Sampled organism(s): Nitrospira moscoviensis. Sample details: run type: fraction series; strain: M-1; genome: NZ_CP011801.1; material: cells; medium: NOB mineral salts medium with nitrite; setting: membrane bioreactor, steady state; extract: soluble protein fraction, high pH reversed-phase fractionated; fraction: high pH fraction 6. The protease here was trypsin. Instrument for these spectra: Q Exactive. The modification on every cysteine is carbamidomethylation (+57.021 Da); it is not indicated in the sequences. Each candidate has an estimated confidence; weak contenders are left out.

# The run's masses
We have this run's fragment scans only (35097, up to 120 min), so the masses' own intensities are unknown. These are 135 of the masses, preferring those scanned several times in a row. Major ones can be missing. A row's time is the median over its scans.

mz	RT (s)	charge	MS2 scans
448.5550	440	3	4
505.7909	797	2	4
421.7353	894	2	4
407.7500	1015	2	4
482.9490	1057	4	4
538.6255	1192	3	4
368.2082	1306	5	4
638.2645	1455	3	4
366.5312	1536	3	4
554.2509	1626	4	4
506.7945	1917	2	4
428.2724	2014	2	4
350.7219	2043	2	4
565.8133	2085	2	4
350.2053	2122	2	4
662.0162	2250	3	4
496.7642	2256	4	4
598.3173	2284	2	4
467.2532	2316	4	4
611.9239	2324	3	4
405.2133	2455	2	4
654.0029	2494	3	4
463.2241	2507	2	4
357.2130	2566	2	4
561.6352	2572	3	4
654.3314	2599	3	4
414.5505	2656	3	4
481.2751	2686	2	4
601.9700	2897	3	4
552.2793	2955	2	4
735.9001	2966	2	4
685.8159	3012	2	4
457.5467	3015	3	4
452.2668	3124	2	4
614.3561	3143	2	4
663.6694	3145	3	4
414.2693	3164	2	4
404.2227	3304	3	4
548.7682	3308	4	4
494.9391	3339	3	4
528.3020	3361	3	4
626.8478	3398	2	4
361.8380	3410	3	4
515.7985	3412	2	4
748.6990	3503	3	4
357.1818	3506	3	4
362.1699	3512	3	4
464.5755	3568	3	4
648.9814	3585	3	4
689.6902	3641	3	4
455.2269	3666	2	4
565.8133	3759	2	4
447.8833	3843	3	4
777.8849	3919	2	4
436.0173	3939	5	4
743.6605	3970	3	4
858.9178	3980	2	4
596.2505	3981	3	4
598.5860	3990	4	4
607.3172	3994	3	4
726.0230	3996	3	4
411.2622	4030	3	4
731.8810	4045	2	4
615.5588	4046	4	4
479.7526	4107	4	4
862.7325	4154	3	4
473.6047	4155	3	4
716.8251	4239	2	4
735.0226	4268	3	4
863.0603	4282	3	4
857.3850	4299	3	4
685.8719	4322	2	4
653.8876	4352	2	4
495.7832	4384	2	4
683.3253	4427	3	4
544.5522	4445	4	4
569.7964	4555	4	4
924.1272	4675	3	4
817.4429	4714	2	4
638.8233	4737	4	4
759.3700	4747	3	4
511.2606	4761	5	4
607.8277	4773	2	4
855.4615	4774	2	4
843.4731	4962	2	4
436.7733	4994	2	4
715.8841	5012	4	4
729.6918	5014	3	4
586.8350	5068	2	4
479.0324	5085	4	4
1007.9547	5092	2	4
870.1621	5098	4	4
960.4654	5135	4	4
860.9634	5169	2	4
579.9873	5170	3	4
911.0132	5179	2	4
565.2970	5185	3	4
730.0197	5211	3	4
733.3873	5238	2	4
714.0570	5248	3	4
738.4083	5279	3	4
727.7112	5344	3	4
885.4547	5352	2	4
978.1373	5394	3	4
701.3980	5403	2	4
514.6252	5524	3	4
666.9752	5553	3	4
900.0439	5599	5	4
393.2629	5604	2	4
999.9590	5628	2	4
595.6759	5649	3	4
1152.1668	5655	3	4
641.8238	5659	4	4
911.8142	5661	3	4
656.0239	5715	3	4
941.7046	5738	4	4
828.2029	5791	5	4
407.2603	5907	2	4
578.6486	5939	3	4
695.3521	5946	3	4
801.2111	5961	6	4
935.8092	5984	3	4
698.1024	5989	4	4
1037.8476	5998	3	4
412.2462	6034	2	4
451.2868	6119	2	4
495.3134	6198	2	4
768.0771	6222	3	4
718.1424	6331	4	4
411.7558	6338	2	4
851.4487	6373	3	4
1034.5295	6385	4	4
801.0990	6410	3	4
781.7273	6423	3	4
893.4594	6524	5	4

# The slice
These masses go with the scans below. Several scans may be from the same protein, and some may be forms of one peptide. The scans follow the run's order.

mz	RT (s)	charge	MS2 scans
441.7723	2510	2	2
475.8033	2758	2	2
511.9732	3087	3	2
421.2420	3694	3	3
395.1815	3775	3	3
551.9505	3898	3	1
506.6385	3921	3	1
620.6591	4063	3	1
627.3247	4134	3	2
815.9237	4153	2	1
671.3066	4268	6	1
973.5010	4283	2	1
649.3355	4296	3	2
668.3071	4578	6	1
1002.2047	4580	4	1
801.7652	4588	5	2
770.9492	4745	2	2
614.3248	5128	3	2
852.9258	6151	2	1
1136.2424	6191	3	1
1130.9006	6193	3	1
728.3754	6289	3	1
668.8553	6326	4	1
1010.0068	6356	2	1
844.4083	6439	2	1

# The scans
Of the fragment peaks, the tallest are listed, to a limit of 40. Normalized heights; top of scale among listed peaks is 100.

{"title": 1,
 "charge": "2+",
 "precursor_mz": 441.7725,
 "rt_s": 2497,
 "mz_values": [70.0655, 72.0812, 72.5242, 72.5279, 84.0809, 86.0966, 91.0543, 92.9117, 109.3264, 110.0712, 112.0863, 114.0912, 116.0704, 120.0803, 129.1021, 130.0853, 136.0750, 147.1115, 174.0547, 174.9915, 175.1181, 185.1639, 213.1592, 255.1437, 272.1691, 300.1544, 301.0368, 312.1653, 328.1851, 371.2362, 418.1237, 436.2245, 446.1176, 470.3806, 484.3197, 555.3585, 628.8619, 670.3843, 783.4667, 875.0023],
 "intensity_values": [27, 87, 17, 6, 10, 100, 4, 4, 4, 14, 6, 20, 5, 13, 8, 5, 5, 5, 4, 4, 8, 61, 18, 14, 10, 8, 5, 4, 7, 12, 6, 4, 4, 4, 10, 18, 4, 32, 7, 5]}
Annotated peaks: 70.0655 P immonium, 72.0812 V immonium, 86.0966 L/I immonium, 112.0863 R-NH3 immonium, 175.1181 y1, 185.1639 a2, 213.1592 b2, 255.1437 y2-NH3, 272.1691 y2, 300.1544 internal LDA, 328.1851 b3, 371.2362 y3, 484.3197 y4, 555.3585 y5, 670.3843 y6, 783.4667 y7
Plausible peptides:
- VLDAIVPR [0.99]
Source protein: Gamma-glutamyl phosphate reductase (proA, A0A0K2GAX5)

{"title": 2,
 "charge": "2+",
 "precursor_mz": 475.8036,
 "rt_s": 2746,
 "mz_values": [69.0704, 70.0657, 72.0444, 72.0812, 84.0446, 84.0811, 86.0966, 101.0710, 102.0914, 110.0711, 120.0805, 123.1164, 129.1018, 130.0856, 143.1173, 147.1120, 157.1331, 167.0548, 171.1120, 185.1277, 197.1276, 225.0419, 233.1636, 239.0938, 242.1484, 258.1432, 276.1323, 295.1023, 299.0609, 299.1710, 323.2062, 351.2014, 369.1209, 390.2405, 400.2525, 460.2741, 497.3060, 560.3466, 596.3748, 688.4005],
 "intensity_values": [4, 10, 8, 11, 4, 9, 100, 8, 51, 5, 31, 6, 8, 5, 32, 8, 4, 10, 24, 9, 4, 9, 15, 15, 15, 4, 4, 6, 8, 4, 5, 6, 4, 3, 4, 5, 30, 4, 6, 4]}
Annotated peaks: 70.0657 P immonium, 72.0812 V immonium, 84.0811 K-NH3 immonium, 86.0966 L/I immonium, 129.1018 y1-H2O, 130.0856 y1-NH3, 143.1173 a2, 147.1120 y1, 157.1331 internal LA-CO, 171.1120 b2, 185.1277 internal LA, 197.1276 internal VP, 242.1484 b3, 351.2014 internal VPGP, 400.2525 y4, 497.3060 y5, 596.3748 y6
Plausible peptides:
- GLALVPGPVK [0.99]
Source protein: Gamma-glutamyl phosphate reductase (proA, A0A0K2GAX5)

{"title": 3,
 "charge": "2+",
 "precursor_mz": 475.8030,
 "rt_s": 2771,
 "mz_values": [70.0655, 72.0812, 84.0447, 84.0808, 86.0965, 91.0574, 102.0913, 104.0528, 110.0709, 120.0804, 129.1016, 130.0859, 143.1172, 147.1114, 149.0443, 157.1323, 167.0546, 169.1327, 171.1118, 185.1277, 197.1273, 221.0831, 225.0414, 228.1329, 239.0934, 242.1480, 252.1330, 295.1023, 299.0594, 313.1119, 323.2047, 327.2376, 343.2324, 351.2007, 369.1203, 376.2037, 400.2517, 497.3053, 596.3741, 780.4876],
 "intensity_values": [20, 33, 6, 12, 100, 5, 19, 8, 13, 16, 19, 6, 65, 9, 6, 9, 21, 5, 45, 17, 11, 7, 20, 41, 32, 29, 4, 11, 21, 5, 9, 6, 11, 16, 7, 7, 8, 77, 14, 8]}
The same precursor as scan 2 and at about the same time. Recurring here: that scan's b2, b3, y1, y4, y5 and y6.
Annotated peaks: 70.0655 P immonium, 72.0812 V immonium, 84.0808 K-NH3 immonium, 86.0965 L/I immonium, 129.1016 y1-H2O, 130.0859 y1-NH3, 143.1172 a2, 147.1114 y1, 157.1323 internal LA-CO, 169.1327 internal VP-CO, 171.1118 b2, 185.1277 internal LA, 197.1273 internal VP, 242.1480 b3, 252.1330 internal PGP, 343.2324 y3, 351.2007 internal VPGP, 400.2517 y4, 497.3053 y5, 596.3741 y6, 780.4876 y8
Plausible peptides:
- GLALVPGPVK [0.99]
Source protein: Gamma-glutamyl phosphate reductase (proA, A0A0K2GAX5)

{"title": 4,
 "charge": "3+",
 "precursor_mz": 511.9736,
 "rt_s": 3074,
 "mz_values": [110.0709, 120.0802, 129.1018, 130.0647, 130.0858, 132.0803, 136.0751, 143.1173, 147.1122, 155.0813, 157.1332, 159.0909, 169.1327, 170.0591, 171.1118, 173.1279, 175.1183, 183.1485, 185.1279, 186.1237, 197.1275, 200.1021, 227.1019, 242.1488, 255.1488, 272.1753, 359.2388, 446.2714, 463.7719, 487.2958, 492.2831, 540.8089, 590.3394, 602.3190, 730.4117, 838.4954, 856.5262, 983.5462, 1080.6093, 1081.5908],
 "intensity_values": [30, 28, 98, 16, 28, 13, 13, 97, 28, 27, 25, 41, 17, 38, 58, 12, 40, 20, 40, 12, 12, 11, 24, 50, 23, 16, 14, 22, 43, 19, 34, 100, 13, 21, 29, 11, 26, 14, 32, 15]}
Against scan 2, the neutral mass is about 583.31 Da heavier. The peaks in common include scan 2's b2 and b3. Moved by the same mass: that scan's y1 to 730.4117 (y6 here), y5 to 1080.6093 (y10 here).
Annotated peaks: 143.1173 a2, 155.0813 internal PG, 157.1332 internal LA-CO, 169.1327 internal VP-CO, 171.1118 b2, 175.1183 y1, 185.1279 internal LA, 197.1275 internal VP, 200.1021 internal QA, 242.1488 b3, 359.2388 y3, 463.7719 y8^2+, 487.2958 y4, 492.2831 y9^2+, 540.8089 y10^2+, 590.3394 y11^2+, 602.3190 y5, 730.4117 y6, 1080.6093 y10
Plausible peptides:
- GLALVPGPVKDQALR [0.99]
Source protein: Gamma-glutamyl phosphate reductase (proA, A0A0K2GAX5)

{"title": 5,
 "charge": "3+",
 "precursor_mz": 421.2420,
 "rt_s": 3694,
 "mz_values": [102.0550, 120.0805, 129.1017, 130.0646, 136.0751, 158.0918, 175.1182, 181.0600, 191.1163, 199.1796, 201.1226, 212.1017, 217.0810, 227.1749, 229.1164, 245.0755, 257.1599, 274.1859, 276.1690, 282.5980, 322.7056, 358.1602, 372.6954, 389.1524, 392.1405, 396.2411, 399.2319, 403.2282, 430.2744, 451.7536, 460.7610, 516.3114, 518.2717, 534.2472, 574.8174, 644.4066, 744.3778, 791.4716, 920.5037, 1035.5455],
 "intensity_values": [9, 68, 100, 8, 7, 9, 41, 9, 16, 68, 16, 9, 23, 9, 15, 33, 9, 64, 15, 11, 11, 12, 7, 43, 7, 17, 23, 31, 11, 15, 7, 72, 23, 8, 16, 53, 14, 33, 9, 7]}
Annotated peaks: 102.0550 E immonium, 120.0805 F immonium, 158.0918 y1-NH3, 175.1182 y1, 199.1796 a2, 201.1226 internal LD-CO, 217.0810 internal DE-CO, 227.1749 b2, 229.1164 internal LD, 245.0755 internal DE, 257.1599 y2-NH3, 274.1859 y2, 276.1690 internal FK, 322.7056 y5^2+, 358.1602 internal LDE, 392.1405 internal DEF, 396.2411 y6^2+, 403.2282 y3, 451.7536 y7-H2O^2+, 460.7610 y7^2+, 516.3114 y4, 518.2717 y8^2+, 574.8174 y9^2+, 644.4066 y5, 791.4716 y6, 1035.5455 y8
Plausible peptides:
- LLDEFKIEVR [0.99]
Source protein: Gamma-glutamyl phosphate reductase (proA, A0A0K2GAX5)

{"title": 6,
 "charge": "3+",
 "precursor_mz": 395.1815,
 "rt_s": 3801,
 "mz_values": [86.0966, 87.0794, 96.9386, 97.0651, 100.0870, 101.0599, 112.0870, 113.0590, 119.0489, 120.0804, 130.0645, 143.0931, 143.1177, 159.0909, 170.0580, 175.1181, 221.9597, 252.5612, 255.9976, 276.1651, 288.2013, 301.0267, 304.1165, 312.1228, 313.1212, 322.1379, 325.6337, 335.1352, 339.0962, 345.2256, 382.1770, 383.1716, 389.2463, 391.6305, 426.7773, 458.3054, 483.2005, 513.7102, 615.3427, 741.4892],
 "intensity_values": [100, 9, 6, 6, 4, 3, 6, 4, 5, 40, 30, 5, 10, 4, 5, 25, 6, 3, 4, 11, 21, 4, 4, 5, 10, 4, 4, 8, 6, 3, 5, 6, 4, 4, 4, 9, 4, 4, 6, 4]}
Annotated peaks: -
Plausible peptides: unidentified

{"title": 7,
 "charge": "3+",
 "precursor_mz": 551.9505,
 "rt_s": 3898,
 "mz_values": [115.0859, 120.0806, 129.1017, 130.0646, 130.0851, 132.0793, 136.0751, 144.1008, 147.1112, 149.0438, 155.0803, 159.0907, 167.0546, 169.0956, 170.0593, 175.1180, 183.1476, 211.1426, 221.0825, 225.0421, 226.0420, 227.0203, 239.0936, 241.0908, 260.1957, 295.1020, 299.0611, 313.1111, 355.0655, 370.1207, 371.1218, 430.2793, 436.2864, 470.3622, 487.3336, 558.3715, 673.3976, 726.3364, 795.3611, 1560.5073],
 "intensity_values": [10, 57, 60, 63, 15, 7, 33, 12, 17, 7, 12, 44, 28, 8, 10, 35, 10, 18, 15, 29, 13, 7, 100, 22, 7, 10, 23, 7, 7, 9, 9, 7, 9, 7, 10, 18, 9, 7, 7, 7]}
Annotated peaks: 120.0806 F immonium, 129.1017 y1-H2O, 130.0851 y1-NH3, 147.1112 y1, 159.0907 W immonium, 487.3336 y4, 558.3715 y5, 673.3976 y6, 795.3611 b7
Plausible peptides:
- KDFFAADWDAALRK [0.90]
Source protein: Glycosyl transferase family 28 C-terminal domain-containing protein (NITMOv2_2449, A0A0K2GE32)

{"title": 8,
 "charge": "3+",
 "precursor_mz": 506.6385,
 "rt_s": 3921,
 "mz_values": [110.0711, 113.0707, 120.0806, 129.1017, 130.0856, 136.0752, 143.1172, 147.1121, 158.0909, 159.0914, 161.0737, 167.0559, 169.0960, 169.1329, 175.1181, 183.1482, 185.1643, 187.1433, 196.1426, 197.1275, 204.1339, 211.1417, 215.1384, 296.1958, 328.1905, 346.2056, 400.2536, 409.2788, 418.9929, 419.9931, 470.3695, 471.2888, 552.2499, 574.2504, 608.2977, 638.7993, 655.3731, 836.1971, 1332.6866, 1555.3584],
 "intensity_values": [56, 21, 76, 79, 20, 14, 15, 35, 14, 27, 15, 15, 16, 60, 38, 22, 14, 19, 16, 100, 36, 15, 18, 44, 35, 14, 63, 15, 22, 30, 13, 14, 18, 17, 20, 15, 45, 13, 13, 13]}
Annotated peaks: 129.1017 y1-H2O, 130.0856 y1-NH3, 147.1121 y1, 204.1339 y2, 296.1958 internal PVV, 328.1905 y7^2+, 400.2536 y4, 409.2788 internal LPVV, 471.2888 y5, 655.3731 y7
Plausible peptides:
- AGLPVVIVNPSAPVGK [0.90]
Source protein: Putative dihydroflavonol-4-reductase (dfrA, A0A0K2G7R6)

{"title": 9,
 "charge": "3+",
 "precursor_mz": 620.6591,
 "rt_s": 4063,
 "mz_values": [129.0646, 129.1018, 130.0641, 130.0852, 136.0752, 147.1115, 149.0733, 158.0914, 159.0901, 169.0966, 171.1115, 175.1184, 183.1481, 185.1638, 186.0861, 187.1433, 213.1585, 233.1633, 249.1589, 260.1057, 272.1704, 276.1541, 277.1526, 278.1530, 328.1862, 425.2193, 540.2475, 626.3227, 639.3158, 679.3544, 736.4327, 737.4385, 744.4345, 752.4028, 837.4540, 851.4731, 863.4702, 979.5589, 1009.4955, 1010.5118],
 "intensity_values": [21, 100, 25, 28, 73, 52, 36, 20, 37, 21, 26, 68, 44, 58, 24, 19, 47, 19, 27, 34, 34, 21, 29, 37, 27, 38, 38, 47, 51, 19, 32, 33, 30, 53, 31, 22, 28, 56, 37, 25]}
Annotated peaks: 129.1018 y1-H2O, 130.0852 y1-NH3, 147.1115 y1, 278.1530 y2, 328.1862 internal IVD, 425.2193 y3, 540.2475 y4, 626.3227 b6, 639.3158 y5, 752.4028 y6, 851.4731 y7, 1009.4955 b10
Plausible peptides:
- GDVRPTPTGQVIVDFMK [0.99]
Source protein: Putative dihydroflavonol-4-reductase (dfrA, A0A0K2G7R6)

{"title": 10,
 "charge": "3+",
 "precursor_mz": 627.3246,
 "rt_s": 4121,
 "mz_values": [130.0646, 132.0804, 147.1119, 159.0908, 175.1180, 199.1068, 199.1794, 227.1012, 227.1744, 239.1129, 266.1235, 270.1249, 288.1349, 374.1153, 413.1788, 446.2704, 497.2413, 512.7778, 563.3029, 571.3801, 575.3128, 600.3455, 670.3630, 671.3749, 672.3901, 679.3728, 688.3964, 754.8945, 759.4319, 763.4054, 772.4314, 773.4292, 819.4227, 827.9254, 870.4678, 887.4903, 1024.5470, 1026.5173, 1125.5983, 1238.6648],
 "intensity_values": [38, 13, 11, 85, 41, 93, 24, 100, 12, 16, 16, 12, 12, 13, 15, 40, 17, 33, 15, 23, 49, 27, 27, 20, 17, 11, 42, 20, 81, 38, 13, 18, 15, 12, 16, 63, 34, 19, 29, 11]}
Annotated peaks: 159.0908 W immonium, 175.1180 y1, 199.1068 internal PE-CO, 227.1012 internal PE, 239.1129 internal TH, 266.1235 internal HQ, 270.1249 internal WT-H2O, 288.1349 internal WT, 413.1788 internal PEW, 446.2704 y4, 497.2413 b9^2+, 512.7778 y9^2+, 563.3029 y10^2+, 575.3128 y5, 670.3630 y12^2+, 671.3749 y6-NH3, 688.3964 y6, 754.8945 y13-NH3^2+, 759.4319 y7, 763.4054 y13^2+, 827.9254 y14^2+, 870.4678 y8-NH3, 887.4903 y8, 1024.5470 y9, 1125.5983 y10
Plausible peptides:
- GAPEWTLTHQAIEASLR [0.99]
Source protein: Gamma-glutamyl phosphate reductase (proA, A0A0K2GAX5)

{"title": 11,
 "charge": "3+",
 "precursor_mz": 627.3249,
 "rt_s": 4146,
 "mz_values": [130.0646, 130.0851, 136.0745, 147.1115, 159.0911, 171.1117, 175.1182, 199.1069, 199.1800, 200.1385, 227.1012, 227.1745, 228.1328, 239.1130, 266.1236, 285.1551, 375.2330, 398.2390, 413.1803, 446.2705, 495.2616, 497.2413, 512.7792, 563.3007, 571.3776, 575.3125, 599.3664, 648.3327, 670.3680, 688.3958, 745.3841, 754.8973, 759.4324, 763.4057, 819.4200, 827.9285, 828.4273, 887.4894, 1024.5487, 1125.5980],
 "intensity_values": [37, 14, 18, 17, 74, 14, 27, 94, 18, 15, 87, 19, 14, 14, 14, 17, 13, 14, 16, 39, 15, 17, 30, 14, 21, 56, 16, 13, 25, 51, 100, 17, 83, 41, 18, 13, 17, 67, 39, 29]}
The same precursor as scan 10 and at about the same time. Shared peaks include that scan's y8, y9, y9^2+, y10, y10^2+, y12^2+, y13^2+ and y14^2+.
Annotated peaks: 159.0911 W immonium, 175.1182 y1, 199.1069 internal PE-CO, 227.1012 internal PE, 239.1130 internal TH, 266.1236 internal HQ, 375.2330 y3, 413.1803 internal PEW, 446.2705 y4, 497.2413 b9^2+, 512.7792 y9^2+, 563.3007 y10^2+, 575.3125 y5, 670.3680 y12^2+, 688.3958 y6, 754.8973 y13-NH3^2+, 759.4324 y7, 763.4057 y13^2+, 819.4200 y14-NH3^2+, 827.9285 y14^2+, 828.4273 y14^2+ isotope, 887.4894 y8, 1024.5487 y9, 1125.5980 y10
Plausible peptides:
- GAPEWTLTHQAIEASLR [0.99]
Source protein: Gamma-glutamyl phosphate reductase (proA, A0A0K2GAX5)

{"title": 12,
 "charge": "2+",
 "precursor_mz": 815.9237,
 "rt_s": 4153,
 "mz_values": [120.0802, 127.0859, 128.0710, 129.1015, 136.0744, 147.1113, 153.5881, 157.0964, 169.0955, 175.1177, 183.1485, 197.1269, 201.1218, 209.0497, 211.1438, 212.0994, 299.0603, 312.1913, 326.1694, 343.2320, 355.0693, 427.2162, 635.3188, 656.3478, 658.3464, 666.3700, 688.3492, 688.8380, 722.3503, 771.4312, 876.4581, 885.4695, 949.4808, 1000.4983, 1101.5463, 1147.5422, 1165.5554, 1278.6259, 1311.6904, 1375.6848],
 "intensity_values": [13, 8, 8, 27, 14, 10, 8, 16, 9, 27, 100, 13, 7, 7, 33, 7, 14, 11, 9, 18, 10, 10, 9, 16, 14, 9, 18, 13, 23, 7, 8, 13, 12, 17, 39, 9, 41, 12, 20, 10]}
Annotated peaks: 129.1015 a2, 157.0964 b2, 175.1177 y1, 312.1913 internal PIT, 427.2162 internal PITD, 635.3188 y5, 656.3478 y12-CH4SO^2+, 688.3492 y12^2+, 722.3503 y6, 771.4312 y7-CH4SO, 949.4808 y8, 1101.5463 y10-CH4SO, 1147.5422 y10-H2O, 1165.5554 y10, 1278.6259 y11, 1311.6904 y12-CH4SO, 1375.6848 y12
Plausible peptides:
- VGVPITDNLSALM(ox)ER [0.99]
Source protein: 4-hydroxy-tetrahydrodipicolinate reductase (dapB, A0A0K2G7A9)

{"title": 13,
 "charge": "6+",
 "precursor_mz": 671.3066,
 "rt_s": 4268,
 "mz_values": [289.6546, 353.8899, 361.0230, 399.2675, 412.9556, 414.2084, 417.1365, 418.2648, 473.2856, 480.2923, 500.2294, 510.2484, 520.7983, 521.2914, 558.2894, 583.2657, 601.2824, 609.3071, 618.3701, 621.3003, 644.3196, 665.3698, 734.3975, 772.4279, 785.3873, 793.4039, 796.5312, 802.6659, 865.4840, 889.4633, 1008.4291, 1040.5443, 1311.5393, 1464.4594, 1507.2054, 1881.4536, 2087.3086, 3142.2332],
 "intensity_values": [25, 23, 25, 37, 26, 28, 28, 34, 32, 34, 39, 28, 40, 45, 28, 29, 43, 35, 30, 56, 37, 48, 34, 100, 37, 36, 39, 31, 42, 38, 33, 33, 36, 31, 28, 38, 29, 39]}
Annotated peaks: 418.2648 y4, 500.2294 b4, 583.2657 b5-H2O, 601.2824 b5, 618.3701 y6
Plausible peptides:
- DRPMTAFM(ox)ADDHMTVTHDDSARPDHVWSYSLGLTK via the M+3 peak [0.35]
- DRPMTAFMADDHM(ox)TVTHDDSARPDHVWSYSLGLTK via the M+3 peak [0.20]
- none of these [0.45]
Positional isomers that this scan does not fully resolve.
Source protein: DUF4261 domain-containing protein (NITMOv2_4327, A0A0K2GIA8), if the peptide is right

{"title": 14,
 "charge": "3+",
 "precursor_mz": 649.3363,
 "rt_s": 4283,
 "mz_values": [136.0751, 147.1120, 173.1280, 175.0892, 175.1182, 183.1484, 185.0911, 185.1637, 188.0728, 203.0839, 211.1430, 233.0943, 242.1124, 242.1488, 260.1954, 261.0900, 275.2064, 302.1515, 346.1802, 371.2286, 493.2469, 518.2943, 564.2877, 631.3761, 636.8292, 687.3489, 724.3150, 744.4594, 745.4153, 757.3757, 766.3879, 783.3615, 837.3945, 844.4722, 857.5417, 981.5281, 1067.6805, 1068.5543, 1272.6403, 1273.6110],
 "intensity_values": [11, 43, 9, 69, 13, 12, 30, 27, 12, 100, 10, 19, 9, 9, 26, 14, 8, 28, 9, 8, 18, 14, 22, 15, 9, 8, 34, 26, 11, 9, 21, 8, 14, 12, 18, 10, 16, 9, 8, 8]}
Annotated peaks: 147.1120 y1, 175.0892 a2, 203.0839 b2, 242.1488 internal QL, 260.1954 y2, 302.1515 b3, 371.2286 y3-H2O, 636.8292 y11^2+, 687.3489 y12^2+, 757.3757 y14-H2O^2+, 766.3879 y14^2+, 844.4722 y7, 981.5281 y8, 1068.5543 y9, 1272.6403 y11
Plausible peptides:
- AMVIGTTGFSHVQLDELK [0.99]
Source protein: 4-hydroxy-tetrahydrodipicolinate reductase (dapB, A0A0K2G7A9)
Likely also present: MECSLEEPLILINEKK [z=3] - 261.0900 b2, 275.2064 y2, 518.2943 y4, 631.3761 y5, 744.4594 y6, 857.5417 y7, 1067.6805 y9

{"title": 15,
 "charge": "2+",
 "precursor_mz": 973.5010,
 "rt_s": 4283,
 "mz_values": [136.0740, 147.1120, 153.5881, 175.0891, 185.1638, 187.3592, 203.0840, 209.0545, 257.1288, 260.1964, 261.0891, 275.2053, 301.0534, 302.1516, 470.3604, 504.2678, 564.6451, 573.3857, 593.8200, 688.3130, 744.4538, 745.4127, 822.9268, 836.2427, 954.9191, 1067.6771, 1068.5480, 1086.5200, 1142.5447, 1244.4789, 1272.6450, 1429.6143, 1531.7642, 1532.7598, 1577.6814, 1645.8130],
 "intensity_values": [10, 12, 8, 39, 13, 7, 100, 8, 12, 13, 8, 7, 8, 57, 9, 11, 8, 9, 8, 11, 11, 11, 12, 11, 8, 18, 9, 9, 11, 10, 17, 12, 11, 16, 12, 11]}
The same neutral mass as scan 14, at another charge and at about the same time. Recurring here: that scan's b2, b3, y1, y2, y9 and y11.
Annotated peaks: 147.1120 y1, 175.0891 a2, 203.0840 b2, 260.1964 y2, 302.1516 b3, 504.2678 y4, 745.4127 y6, 822.9268 y15^2+, 1068.5480 y9, 1272.6450 y11, 1531.7642 y14, 1532.7598 y14 isotope
Plausible peptides:
- AMVIGTTGFSHVQLDELK [0.99]
Source protein: 4-hydroxy-tetrahydrodipicolinate reductase (dapB, A0A0K2G7A9)

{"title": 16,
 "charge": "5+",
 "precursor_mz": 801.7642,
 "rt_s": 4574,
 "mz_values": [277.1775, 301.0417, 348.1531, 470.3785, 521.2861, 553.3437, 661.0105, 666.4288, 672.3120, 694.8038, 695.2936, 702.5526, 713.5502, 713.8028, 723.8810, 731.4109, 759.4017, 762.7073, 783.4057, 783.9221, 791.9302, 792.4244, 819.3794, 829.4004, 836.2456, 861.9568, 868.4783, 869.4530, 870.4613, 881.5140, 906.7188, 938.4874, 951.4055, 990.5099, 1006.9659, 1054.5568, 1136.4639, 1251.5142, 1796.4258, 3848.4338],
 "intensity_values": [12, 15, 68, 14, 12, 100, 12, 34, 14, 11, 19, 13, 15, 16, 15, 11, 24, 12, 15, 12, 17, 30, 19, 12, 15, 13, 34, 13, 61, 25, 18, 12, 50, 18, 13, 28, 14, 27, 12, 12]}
Annotated peaks: 672.3120 b6, 819.3794 b7, 868.4783 y8, 1054.5568 y9, 1251.5142 b11
Plausible peptides:
- DRPMTAFMADDHMTVTHDDSARPDHVWSYSLGLTK via the M+1 peak [0.60]
- none of these [0.40]
Source protein: DUF4261 domain-containing protein (NITMOv2_4327, A0A0K2GIA8), if the peptide is right

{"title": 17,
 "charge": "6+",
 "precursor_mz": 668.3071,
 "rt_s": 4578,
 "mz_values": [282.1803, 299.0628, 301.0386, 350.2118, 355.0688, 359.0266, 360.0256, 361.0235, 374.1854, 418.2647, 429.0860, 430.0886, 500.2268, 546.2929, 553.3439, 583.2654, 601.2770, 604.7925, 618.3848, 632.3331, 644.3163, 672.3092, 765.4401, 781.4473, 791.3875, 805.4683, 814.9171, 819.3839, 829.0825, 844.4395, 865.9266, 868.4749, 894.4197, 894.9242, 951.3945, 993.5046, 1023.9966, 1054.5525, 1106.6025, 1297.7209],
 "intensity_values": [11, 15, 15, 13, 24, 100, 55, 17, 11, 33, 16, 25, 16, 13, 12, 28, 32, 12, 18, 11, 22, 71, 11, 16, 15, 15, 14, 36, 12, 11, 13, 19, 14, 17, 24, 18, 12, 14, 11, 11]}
Annotated peaks: 418.2647 y4, 500.2268 b4, 583.2654 b5-H2O, 601.2770 b5, 618.3848 y6, 644.3163 a6, 672.3092 b6, 781.4473 y7, 791.3875 a7, 819.3839 b7, 829.0825 y22^3+, 868.4749 y8, 1023.9966 y18^2+, 1054.5525 y9
Plausible peptides:
- DRPMTAFMADDHMTVTHDDSARPDHVWSYSLGLTK via the M+1 peak [0.90]
Source protein: DUF4261 domain-containing protein (NITMOv2_4327, A0A0K2GIA8)

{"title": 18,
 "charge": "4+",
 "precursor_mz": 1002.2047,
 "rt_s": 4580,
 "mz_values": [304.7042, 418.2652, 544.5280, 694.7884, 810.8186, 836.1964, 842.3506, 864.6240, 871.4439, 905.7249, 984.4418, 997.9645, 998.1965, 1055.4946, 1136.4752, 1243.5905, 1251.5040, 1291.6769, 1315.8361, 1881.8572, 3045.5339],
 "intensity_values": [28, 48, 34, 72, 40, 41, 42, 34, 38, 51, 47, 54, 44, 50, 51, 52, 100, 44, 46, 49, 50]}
Annotated peaks: 418.2652 y4, 694.7884 b12^2+, 810.8186 b14^2+, 1136.4752 b10, 1251.5040 b11
Plausible peptides:
- DRPMTAFMADDHMTVTHDDSARPDHVWSYSLGLTK via the M+2 peak [0.60]
- none of these [0.40]
Source protein: DUF4261 domain-containing protein (NITMOv2_4327, A0A0K2GIA8), if the peptide is right

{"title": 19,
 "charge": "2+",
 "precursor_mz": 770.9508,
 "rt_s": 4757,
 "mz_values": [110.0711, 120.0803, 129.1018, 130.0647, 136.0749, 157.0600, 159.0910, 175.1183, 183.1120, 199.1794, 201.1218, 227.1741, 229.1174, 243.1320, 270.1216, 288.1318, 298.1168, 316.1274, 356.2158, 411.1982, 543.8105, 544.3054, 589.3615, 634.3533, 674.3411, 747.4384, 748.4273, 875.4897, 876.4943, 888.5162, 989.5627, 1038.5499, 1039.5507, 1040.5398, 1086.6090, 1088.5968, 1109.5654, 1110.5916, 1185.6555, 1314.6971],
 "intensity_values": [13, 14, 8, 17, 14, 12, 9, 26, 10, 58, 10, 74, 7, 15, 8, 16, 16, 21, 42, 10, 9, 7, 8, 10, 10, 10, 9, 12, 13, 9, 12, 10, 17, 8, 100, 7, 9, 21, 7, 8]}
Annotated peaks: 175.1183 y1, 183.1120 internal VT-H2O, 199.1794 a2, 201.1218 internal VT, 227.1741 b2, 229.1174 internal EV, 243.1320 internal LE, 356.2158 b3, 543.8105 y10^2+, 589.3615 y5, 888.5162 y8, 989.5627 y9, 1086.6090 y10
Plausible peptides:
- ILEVPTGLEVTTLR [0.99]
Source protein: Uncharacterized protein (NITMOv2_3875, A0A0K2GI12)

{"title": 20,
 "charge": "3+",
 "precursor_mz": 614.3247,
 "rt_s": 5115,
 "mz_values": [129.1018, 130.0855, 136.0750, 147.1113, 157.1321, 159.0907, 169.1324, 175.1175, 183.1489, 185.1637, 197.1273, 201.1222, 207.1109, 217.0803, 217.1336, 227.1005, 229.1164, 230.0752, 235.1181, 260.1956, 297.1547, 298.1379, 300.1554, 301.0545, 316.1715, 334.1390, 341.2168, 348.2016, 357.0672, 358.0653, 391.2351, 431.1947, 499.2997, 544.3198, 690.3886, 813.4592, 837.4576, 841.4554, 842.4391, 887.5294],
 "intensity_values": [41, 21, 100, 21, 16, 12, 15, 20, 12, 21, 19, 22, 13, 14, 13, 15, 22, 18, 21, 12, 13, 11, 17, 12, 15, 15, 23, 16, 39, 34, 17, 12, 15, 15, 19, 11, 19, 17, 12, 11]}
Annotated peaks: 129.1018 y1-H2O, 130.0855 y1-NH3, 136.0750 Y immonium, 147.1113 y1, 183.1489 a2, 260.1956 y2, 298.1379 internal PEA, 300.1554 internal DAI, 334.1390 internal FDA, 348.2016 b3, 391.2351 y3, 431.1947 internal DAIM, 544.3198 b5, 690.3886 y6, 813.4592 a8, 837.4576 y7, 841.4554 b8
Plausible peptides:
- LPHPVPEAYFDAIMLK [0.99]
Source protein: Gamma-glutamyl phosphate reductase (proA, A0A0K2GAX5)

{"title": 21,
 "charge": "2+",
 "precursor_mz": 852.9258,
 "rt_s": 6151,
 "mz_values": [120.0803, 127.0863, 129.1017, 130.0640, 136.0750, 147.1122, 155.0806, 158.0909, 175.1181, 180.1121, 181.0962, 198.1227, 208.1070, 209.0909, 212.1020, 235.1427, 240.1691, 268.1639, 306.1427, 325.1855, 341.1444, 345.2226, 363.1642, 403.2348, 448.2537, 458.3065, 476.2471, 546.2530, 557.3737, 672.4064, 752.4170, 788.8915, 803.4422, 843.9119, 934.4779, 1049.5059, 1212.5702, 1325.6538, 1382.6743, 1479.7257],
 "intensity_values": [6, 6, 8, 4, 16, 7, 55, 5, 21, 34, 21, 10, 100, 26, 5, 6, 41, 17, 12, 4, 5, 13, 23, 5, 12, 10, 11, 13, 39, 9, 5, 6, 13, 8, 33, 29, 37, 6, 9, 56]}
Annotated peaks: 127.0863 internal PG-CO, 136.0750 Y immonium, 155.0806 internal PG, 158.0909 y1-NH3, 175.1181 y1, 198.1227 a2, 208.1070 b2-H2O, 209.0909 b2-NH3, 268.1639 internal PGL, 306.1427 b3-NH3, 345.2226 y3, 363.1642 b4-NH3, 458.3065 y4, 476.2471 b5-NH3, 546.2530 internal PGLYD, 557.3737 y5, 672.4064 y6, 788.8915 y14^2+, 803.4422 y7, 843.9119 precursor-H2O^2+, 934.4779 y8, 1049.5059 y9, 1212.5702 y10, 1325.6538 y11, 1382.6743 y12, 1479.7257 y13
Plausible peptides:
- QPPGLYDMMDVLGLR [0.99]
Source protein: 4-hydroxy-tetrahydrodipicolinate reductase (dapB, A0A0K2G7A9)

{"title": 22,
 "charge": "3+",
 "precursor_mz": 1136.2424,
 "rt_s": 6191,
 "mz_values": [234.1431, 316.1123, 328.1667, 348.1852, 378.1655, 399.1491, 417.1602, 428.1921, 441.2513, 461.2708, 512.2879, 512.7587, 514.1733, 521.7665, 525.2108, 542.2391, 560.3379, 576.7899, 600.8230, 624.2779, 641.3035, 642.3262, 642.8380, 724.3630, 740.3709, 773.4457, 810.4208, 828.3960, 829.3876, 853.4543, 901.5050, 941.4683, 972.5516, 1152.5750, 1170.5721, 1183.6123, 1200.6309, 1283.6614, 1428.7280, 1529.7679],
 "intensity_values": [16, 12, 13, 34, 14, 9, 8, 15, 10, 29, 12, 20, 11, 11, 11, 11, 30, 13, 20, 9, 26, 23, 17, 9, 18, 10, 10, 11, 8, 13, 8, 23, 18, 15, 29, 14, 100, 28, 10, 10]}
Annotated peaks: 234.1431 y2, 316.1123 internal DAE, 328.1667 b3, 348.1852 y3, 378.1655 internal YVD, 417.1602 internal DAET, 441.2513 b4, 461.2708 y4, 512.2879 b5, 560.3379 y5, 773.4457 y7, 828.3960 b9, 901.5050 y8, 941.4683 b10, 972.5516 y9, 1152.5750 b12-H2O, 1170.5721 b12, 1283.6614 b13, 1428.7280 b14-H2O
Plausible peptides:
- MPVLASDGGLTQIYVDAETDIPM(ox)AQNVVINSK via the M+1 peak [0.90]
Source protein: Gamma-glutamyl phosphate reductase (proA, A0A0K2GAX5)

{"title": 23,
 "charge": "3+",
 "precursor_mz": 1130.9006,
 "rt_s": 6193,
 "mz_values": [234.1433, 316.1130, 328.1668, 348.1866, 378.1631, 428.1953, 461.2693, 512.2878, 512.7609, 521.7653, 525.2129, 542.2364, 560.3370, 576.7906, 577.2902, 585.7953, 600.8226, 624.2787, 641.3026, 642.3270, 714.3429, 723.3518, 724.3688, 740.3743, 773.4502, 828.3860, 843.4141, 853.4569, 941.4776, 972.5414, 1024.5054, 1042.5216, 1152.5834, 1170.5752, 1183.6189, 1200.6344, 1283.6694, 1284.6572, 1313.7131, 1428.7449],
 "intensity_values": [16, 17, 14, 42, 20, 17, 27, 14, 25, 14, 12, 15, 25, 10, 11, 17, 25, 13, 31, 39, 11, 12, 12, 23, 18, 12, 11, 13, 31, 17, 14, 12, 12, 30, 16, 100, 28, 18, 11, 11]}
Annotated peaks: 234.1433 y2, 316.1130 internal DAE, 328.1668 b3, 348.1866 y3, 378.1631 internal YVD, 428.1953 internal PMAQ, 461.2693 y4, 512.2878 b5, 542.2364 internal PMAQN, 560.3370 y5, 600.8226 y11^2+, 641.3026 internal PMAQNV, 714.3429 b7, 773.4502 y7, 828.3860 b9, 941.4776 b10, 972.5414 y9, 1024.5054 b11-H2O, 1042.5216 b11, 1170.5752 b12, 1183.6189 y11-NH3, 1200.6344 y11, 1283.6694 b13, 1313.7131 y12, 1428.7449 y13
Plausible peptides:
- MPVLASDGGLTQIYVDAETDIPMAQNVVINSK via the M+1 peak [0.95]
Source protein: Gamma-glutamyl phosphate reductase (proA, A0A0K2GAX5)

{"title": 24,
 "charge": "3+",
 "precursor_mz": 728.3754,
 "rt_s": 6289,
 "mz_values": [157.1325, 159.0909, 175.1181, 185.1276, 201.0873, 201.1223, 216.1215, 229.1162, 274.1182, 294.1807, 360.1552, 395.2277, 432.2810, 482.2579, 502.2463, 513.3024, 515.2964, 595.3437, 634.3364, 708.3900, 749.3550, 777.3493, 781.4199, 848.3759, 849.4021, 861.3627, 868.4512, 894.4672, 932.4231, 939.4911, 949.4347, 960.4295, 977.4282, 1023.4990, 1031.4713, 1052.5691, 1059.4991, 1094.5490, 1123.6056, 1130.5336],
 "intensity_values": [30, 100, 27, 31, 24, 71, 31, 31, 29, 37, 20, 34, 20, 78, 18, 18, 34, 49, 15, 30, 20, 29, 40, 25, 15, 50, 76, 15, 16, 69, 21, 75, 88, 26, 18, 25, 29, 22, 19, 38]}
Annotated peaks: 157.1325 internal AL-CO, 159.0909 W immonium, 185.1276 internal AL, 201.1223 a2, 229.1162 b2, 274.1182 internal SW, 294.1807 y2, 360.1552 b3, 395.2277 y3, 482.2579 y4, 595.3437 y5, 781.4199 y6, 861.3627 b7, 868.4512 y7, 939.4911 y8, 960.4295 b8, 1052.5691 y9, 1059.4991 b9, 1123.6056 y10, 1130.5336 b10
Plausible peptides:
- DLMEEKDVVALASWLSTFK via the M+1 peak [0.99]
Source protein: Putative Monoheme cytochrome c (NITMOv2_0733, A0A0K2G8I5)

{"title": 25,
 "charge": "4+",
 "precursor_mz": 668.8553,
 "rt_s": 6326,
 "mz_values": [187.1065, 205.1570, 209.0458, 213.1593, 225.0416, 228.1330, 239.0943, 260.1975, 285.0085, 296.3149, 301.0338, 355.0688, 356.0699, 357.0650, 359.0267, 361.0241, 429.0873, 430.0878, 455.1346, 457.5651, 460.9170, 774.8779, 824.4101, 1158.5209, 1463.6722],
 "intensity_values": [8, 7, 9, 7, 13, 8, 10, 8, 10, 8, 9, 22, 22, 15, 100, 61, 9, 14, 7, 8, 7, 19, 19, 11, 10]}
Annotated peaks: 213.1593 b2, 260.1975 y2, 774.8779 y13^2+, 824.4101 y14^2+
Plausible peptides:
- LVGIITVDDVVDVIREEATEDMLK [0.60]
- none of these [0.40]
Source protein: Magnesium transporter MgtE (mgtE, A0A0K2GGS2), if the peptide is right

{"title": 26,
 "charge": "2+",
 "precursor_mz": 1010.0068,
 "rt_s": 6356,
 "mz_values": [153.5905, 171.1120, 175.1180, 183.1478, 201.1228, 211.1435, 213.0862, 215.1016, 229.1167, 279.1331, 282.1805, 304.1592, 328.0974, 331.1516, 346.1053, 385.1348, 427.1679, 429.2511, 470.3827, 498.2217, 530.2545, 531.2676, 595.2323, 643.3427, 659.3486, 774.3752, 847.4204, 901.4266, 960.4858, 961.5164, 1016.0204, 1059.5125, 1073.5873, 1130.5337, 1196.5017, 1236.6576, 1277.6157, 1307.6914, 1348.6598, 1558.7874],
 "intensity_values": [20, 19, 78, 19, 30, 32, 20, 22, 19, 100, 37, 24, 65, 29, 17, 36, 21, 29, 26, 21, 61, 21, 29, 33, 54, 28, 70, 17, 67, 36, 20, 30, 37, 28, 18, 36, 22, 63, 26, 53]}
Annotated peaks: 175.1180 y1, 201.1228 a2, 229.1167 b2, 304.1592 y2, 385.1348 internal GPDD, 498.2217 b5, 530.2545 y4, 595.2323 b6-H2O, 643.3427 y5, 847.4204 y7, 1073.5873 y9, 1236.6576 y10, 1307.6914 y11
Plausible peptides:
- DLGPDDVAYILGFLPEER [0.99]
Source protein: Magnesium transporter MgtE (mgtE, A0A0K2GGS2)

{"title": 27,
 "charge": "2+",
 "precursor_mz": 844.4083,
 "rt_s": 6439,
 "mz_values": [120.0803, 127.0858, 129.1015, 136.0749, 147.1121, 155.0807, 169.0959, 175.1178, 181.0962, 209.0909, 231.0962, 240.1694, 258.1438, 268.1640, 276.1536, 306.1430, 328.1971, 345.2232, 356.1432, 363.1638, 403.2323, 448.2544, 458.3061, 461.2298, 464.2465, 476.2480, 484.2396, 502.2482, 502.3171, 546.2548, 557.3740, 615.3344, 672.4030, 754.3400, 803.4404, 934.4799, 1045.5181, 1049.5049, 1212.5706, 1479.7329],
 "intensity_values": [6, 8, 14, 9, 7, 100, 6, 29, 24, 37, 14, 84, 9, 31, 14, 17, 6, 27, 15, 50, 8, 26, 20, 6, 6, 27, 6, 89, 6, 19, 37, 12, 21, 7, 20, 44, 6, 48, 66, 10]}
Against scan 21, this peptide measures about 17.03 Da lighter. The peaks in common include that scan's y4, y5, y6, y7, y8, y9, y10 and y13.
Annotated peaks: 127.0858 internal PG-CO, 136.0749 Y immonium, 155.0807 internal PG, 175.1178 y1, 181.0962 a2, 209.0909 b2, 268.1640 internal PGL, 306.1430 b3, 328.1971 y3-NH3, 345.2232 y3, 363.1638 b4, 448.2544 a5, 458.3061 y4, 476.2480 b5, 546.2548 internal PGLYD, 557.3740 y5, 672.4030 y6, 754.3400 b7, 803.4404 y7, 934.4799 y8, 1049.5049 y9, 1212.5706 y10, 1479.7329 y13
Plausible peptides:
- (pyro)-QPPGLYDMMDVLGLR [0.99]
Source protein: 4-hydroxy-tetrahydrodipicolinate reductase (dapB, A0A0K2G7A9)

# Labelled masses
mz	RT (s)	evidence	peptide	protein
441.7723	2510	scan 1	VLDAIVPR	proA
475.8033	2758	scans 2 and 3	GLALVPGPVK	proA
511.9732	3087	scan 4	GLALVPGPVKDQALR	proA
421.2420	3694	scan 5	LLDEFKIEVR	proA
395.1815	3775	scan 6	unknown	-
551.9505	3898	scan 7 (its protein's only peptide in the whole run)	KDFFAADWDAALRK	Glycosyl transferase family 28 C-terminal domain-containing protein (A0A0K2GE32) (rests on one peptide)
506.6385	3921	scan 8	AGLPVVIVNPSAPVGK	dfrA
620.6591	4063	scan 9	GDVRPTPTGQVIVDFMK	dfrA
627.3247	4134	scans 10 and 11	GAPEWTLTHQAIEASLR	proA
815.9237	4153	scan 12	VGVPITDNLSALM(ox)ER	dapB
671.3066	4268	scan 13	DRPMTAFM(ox)ADDHMTVTHDDSARPDHVWSYSLGLTK via the M+3 peak (only a guess)	DUF4261 domain-containing protein (A0A0K2GIA8), if the peptide is right
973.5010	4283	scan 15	AMVIGTTGFSHVQLDELK	dapB
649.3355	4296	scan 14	AMVIGTTGFSHVQLDELK	dapB
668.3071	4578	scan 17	DRPMTAFMADDHMTVTHDDSARPDHVWSYSLGLTK via the M+1 peak	DUF4261 domain-containing protein (A0A0K2GIA8)
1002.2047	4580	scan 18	DRPMTAFMADDHMTVTHDDSARPDHVWSYSLGLTK via the M+2 peak (uncertain)	DUF4261 domain-containing protein (A0A0K2GIA8), if the peptide is right
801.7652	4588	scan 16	DRPMTAFMADDHMTVTHDDSARPDHVWSYSLGLTK via the M+1 peak (uncertain)	DUF4261 domain-containing protein (A0A0K2GIA8), if the peptide is right
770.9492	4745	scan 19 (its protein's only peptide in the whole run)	ILEVPTGLEVTTLR	Uncharacterized protein (A0A0K2GI12) (rests on one peptide)
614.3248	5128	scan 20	LPHPVPEAYFDAIMLK	proA
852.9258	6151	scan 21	QPPGLYDMMDVLGLR	dapB
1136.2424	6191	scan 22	MPVLASDGGLTQIYVDAETDIPM(ox)AQNVVINSK via the M+1 peak	proA
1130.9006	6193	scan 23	MPVLASDGGLTQIYVDAETDIPMAQNVVINSK via the M+1 peak	proA
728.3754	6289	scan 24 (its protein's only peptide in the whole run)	DLMEEKDVVALASWLSTFK via the M+1 peak	Putative Monoheme cytochrome c (A0A0K2G8I5) (rests on one peptide)
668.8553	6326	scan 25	LVGIITVDDVVDVIREEATEDMLK (uncertain)	mgtE, if the peptide is right
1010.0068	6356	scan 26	DLGPDDVAYILGFLPEER	mgtE
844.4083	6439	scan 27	(pyro)-QPPGLYDMMDVLGLR	dapB

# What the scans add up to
- Scans 1, 2, 3, 4, 5, 10, 11, 20, 22 and 23: 7 peptides of Gamma-glutamyl phosphate reductase (proA, A0A0K2GAX5). These scans cover residues 23-37, 159-175, 208-215, 230-261, 292-301 and 437-452 of its 454 residues.
- Scans 8 and 9: 2 peptides of Putative dihydroflavonol-4-reductase (dfrA, A0A0K2G7R6). These scans cover residues 158-190 of its 327 residues.
- Scans 12, 14, 15, 21 and 27: 3 peptides of 4-hydroxy-tetrahydrodipicolinate reductase (dapB, A0A0K2G7A9). These scans cover residues 54-68, 94-111 and 253-267 of its 267 residues.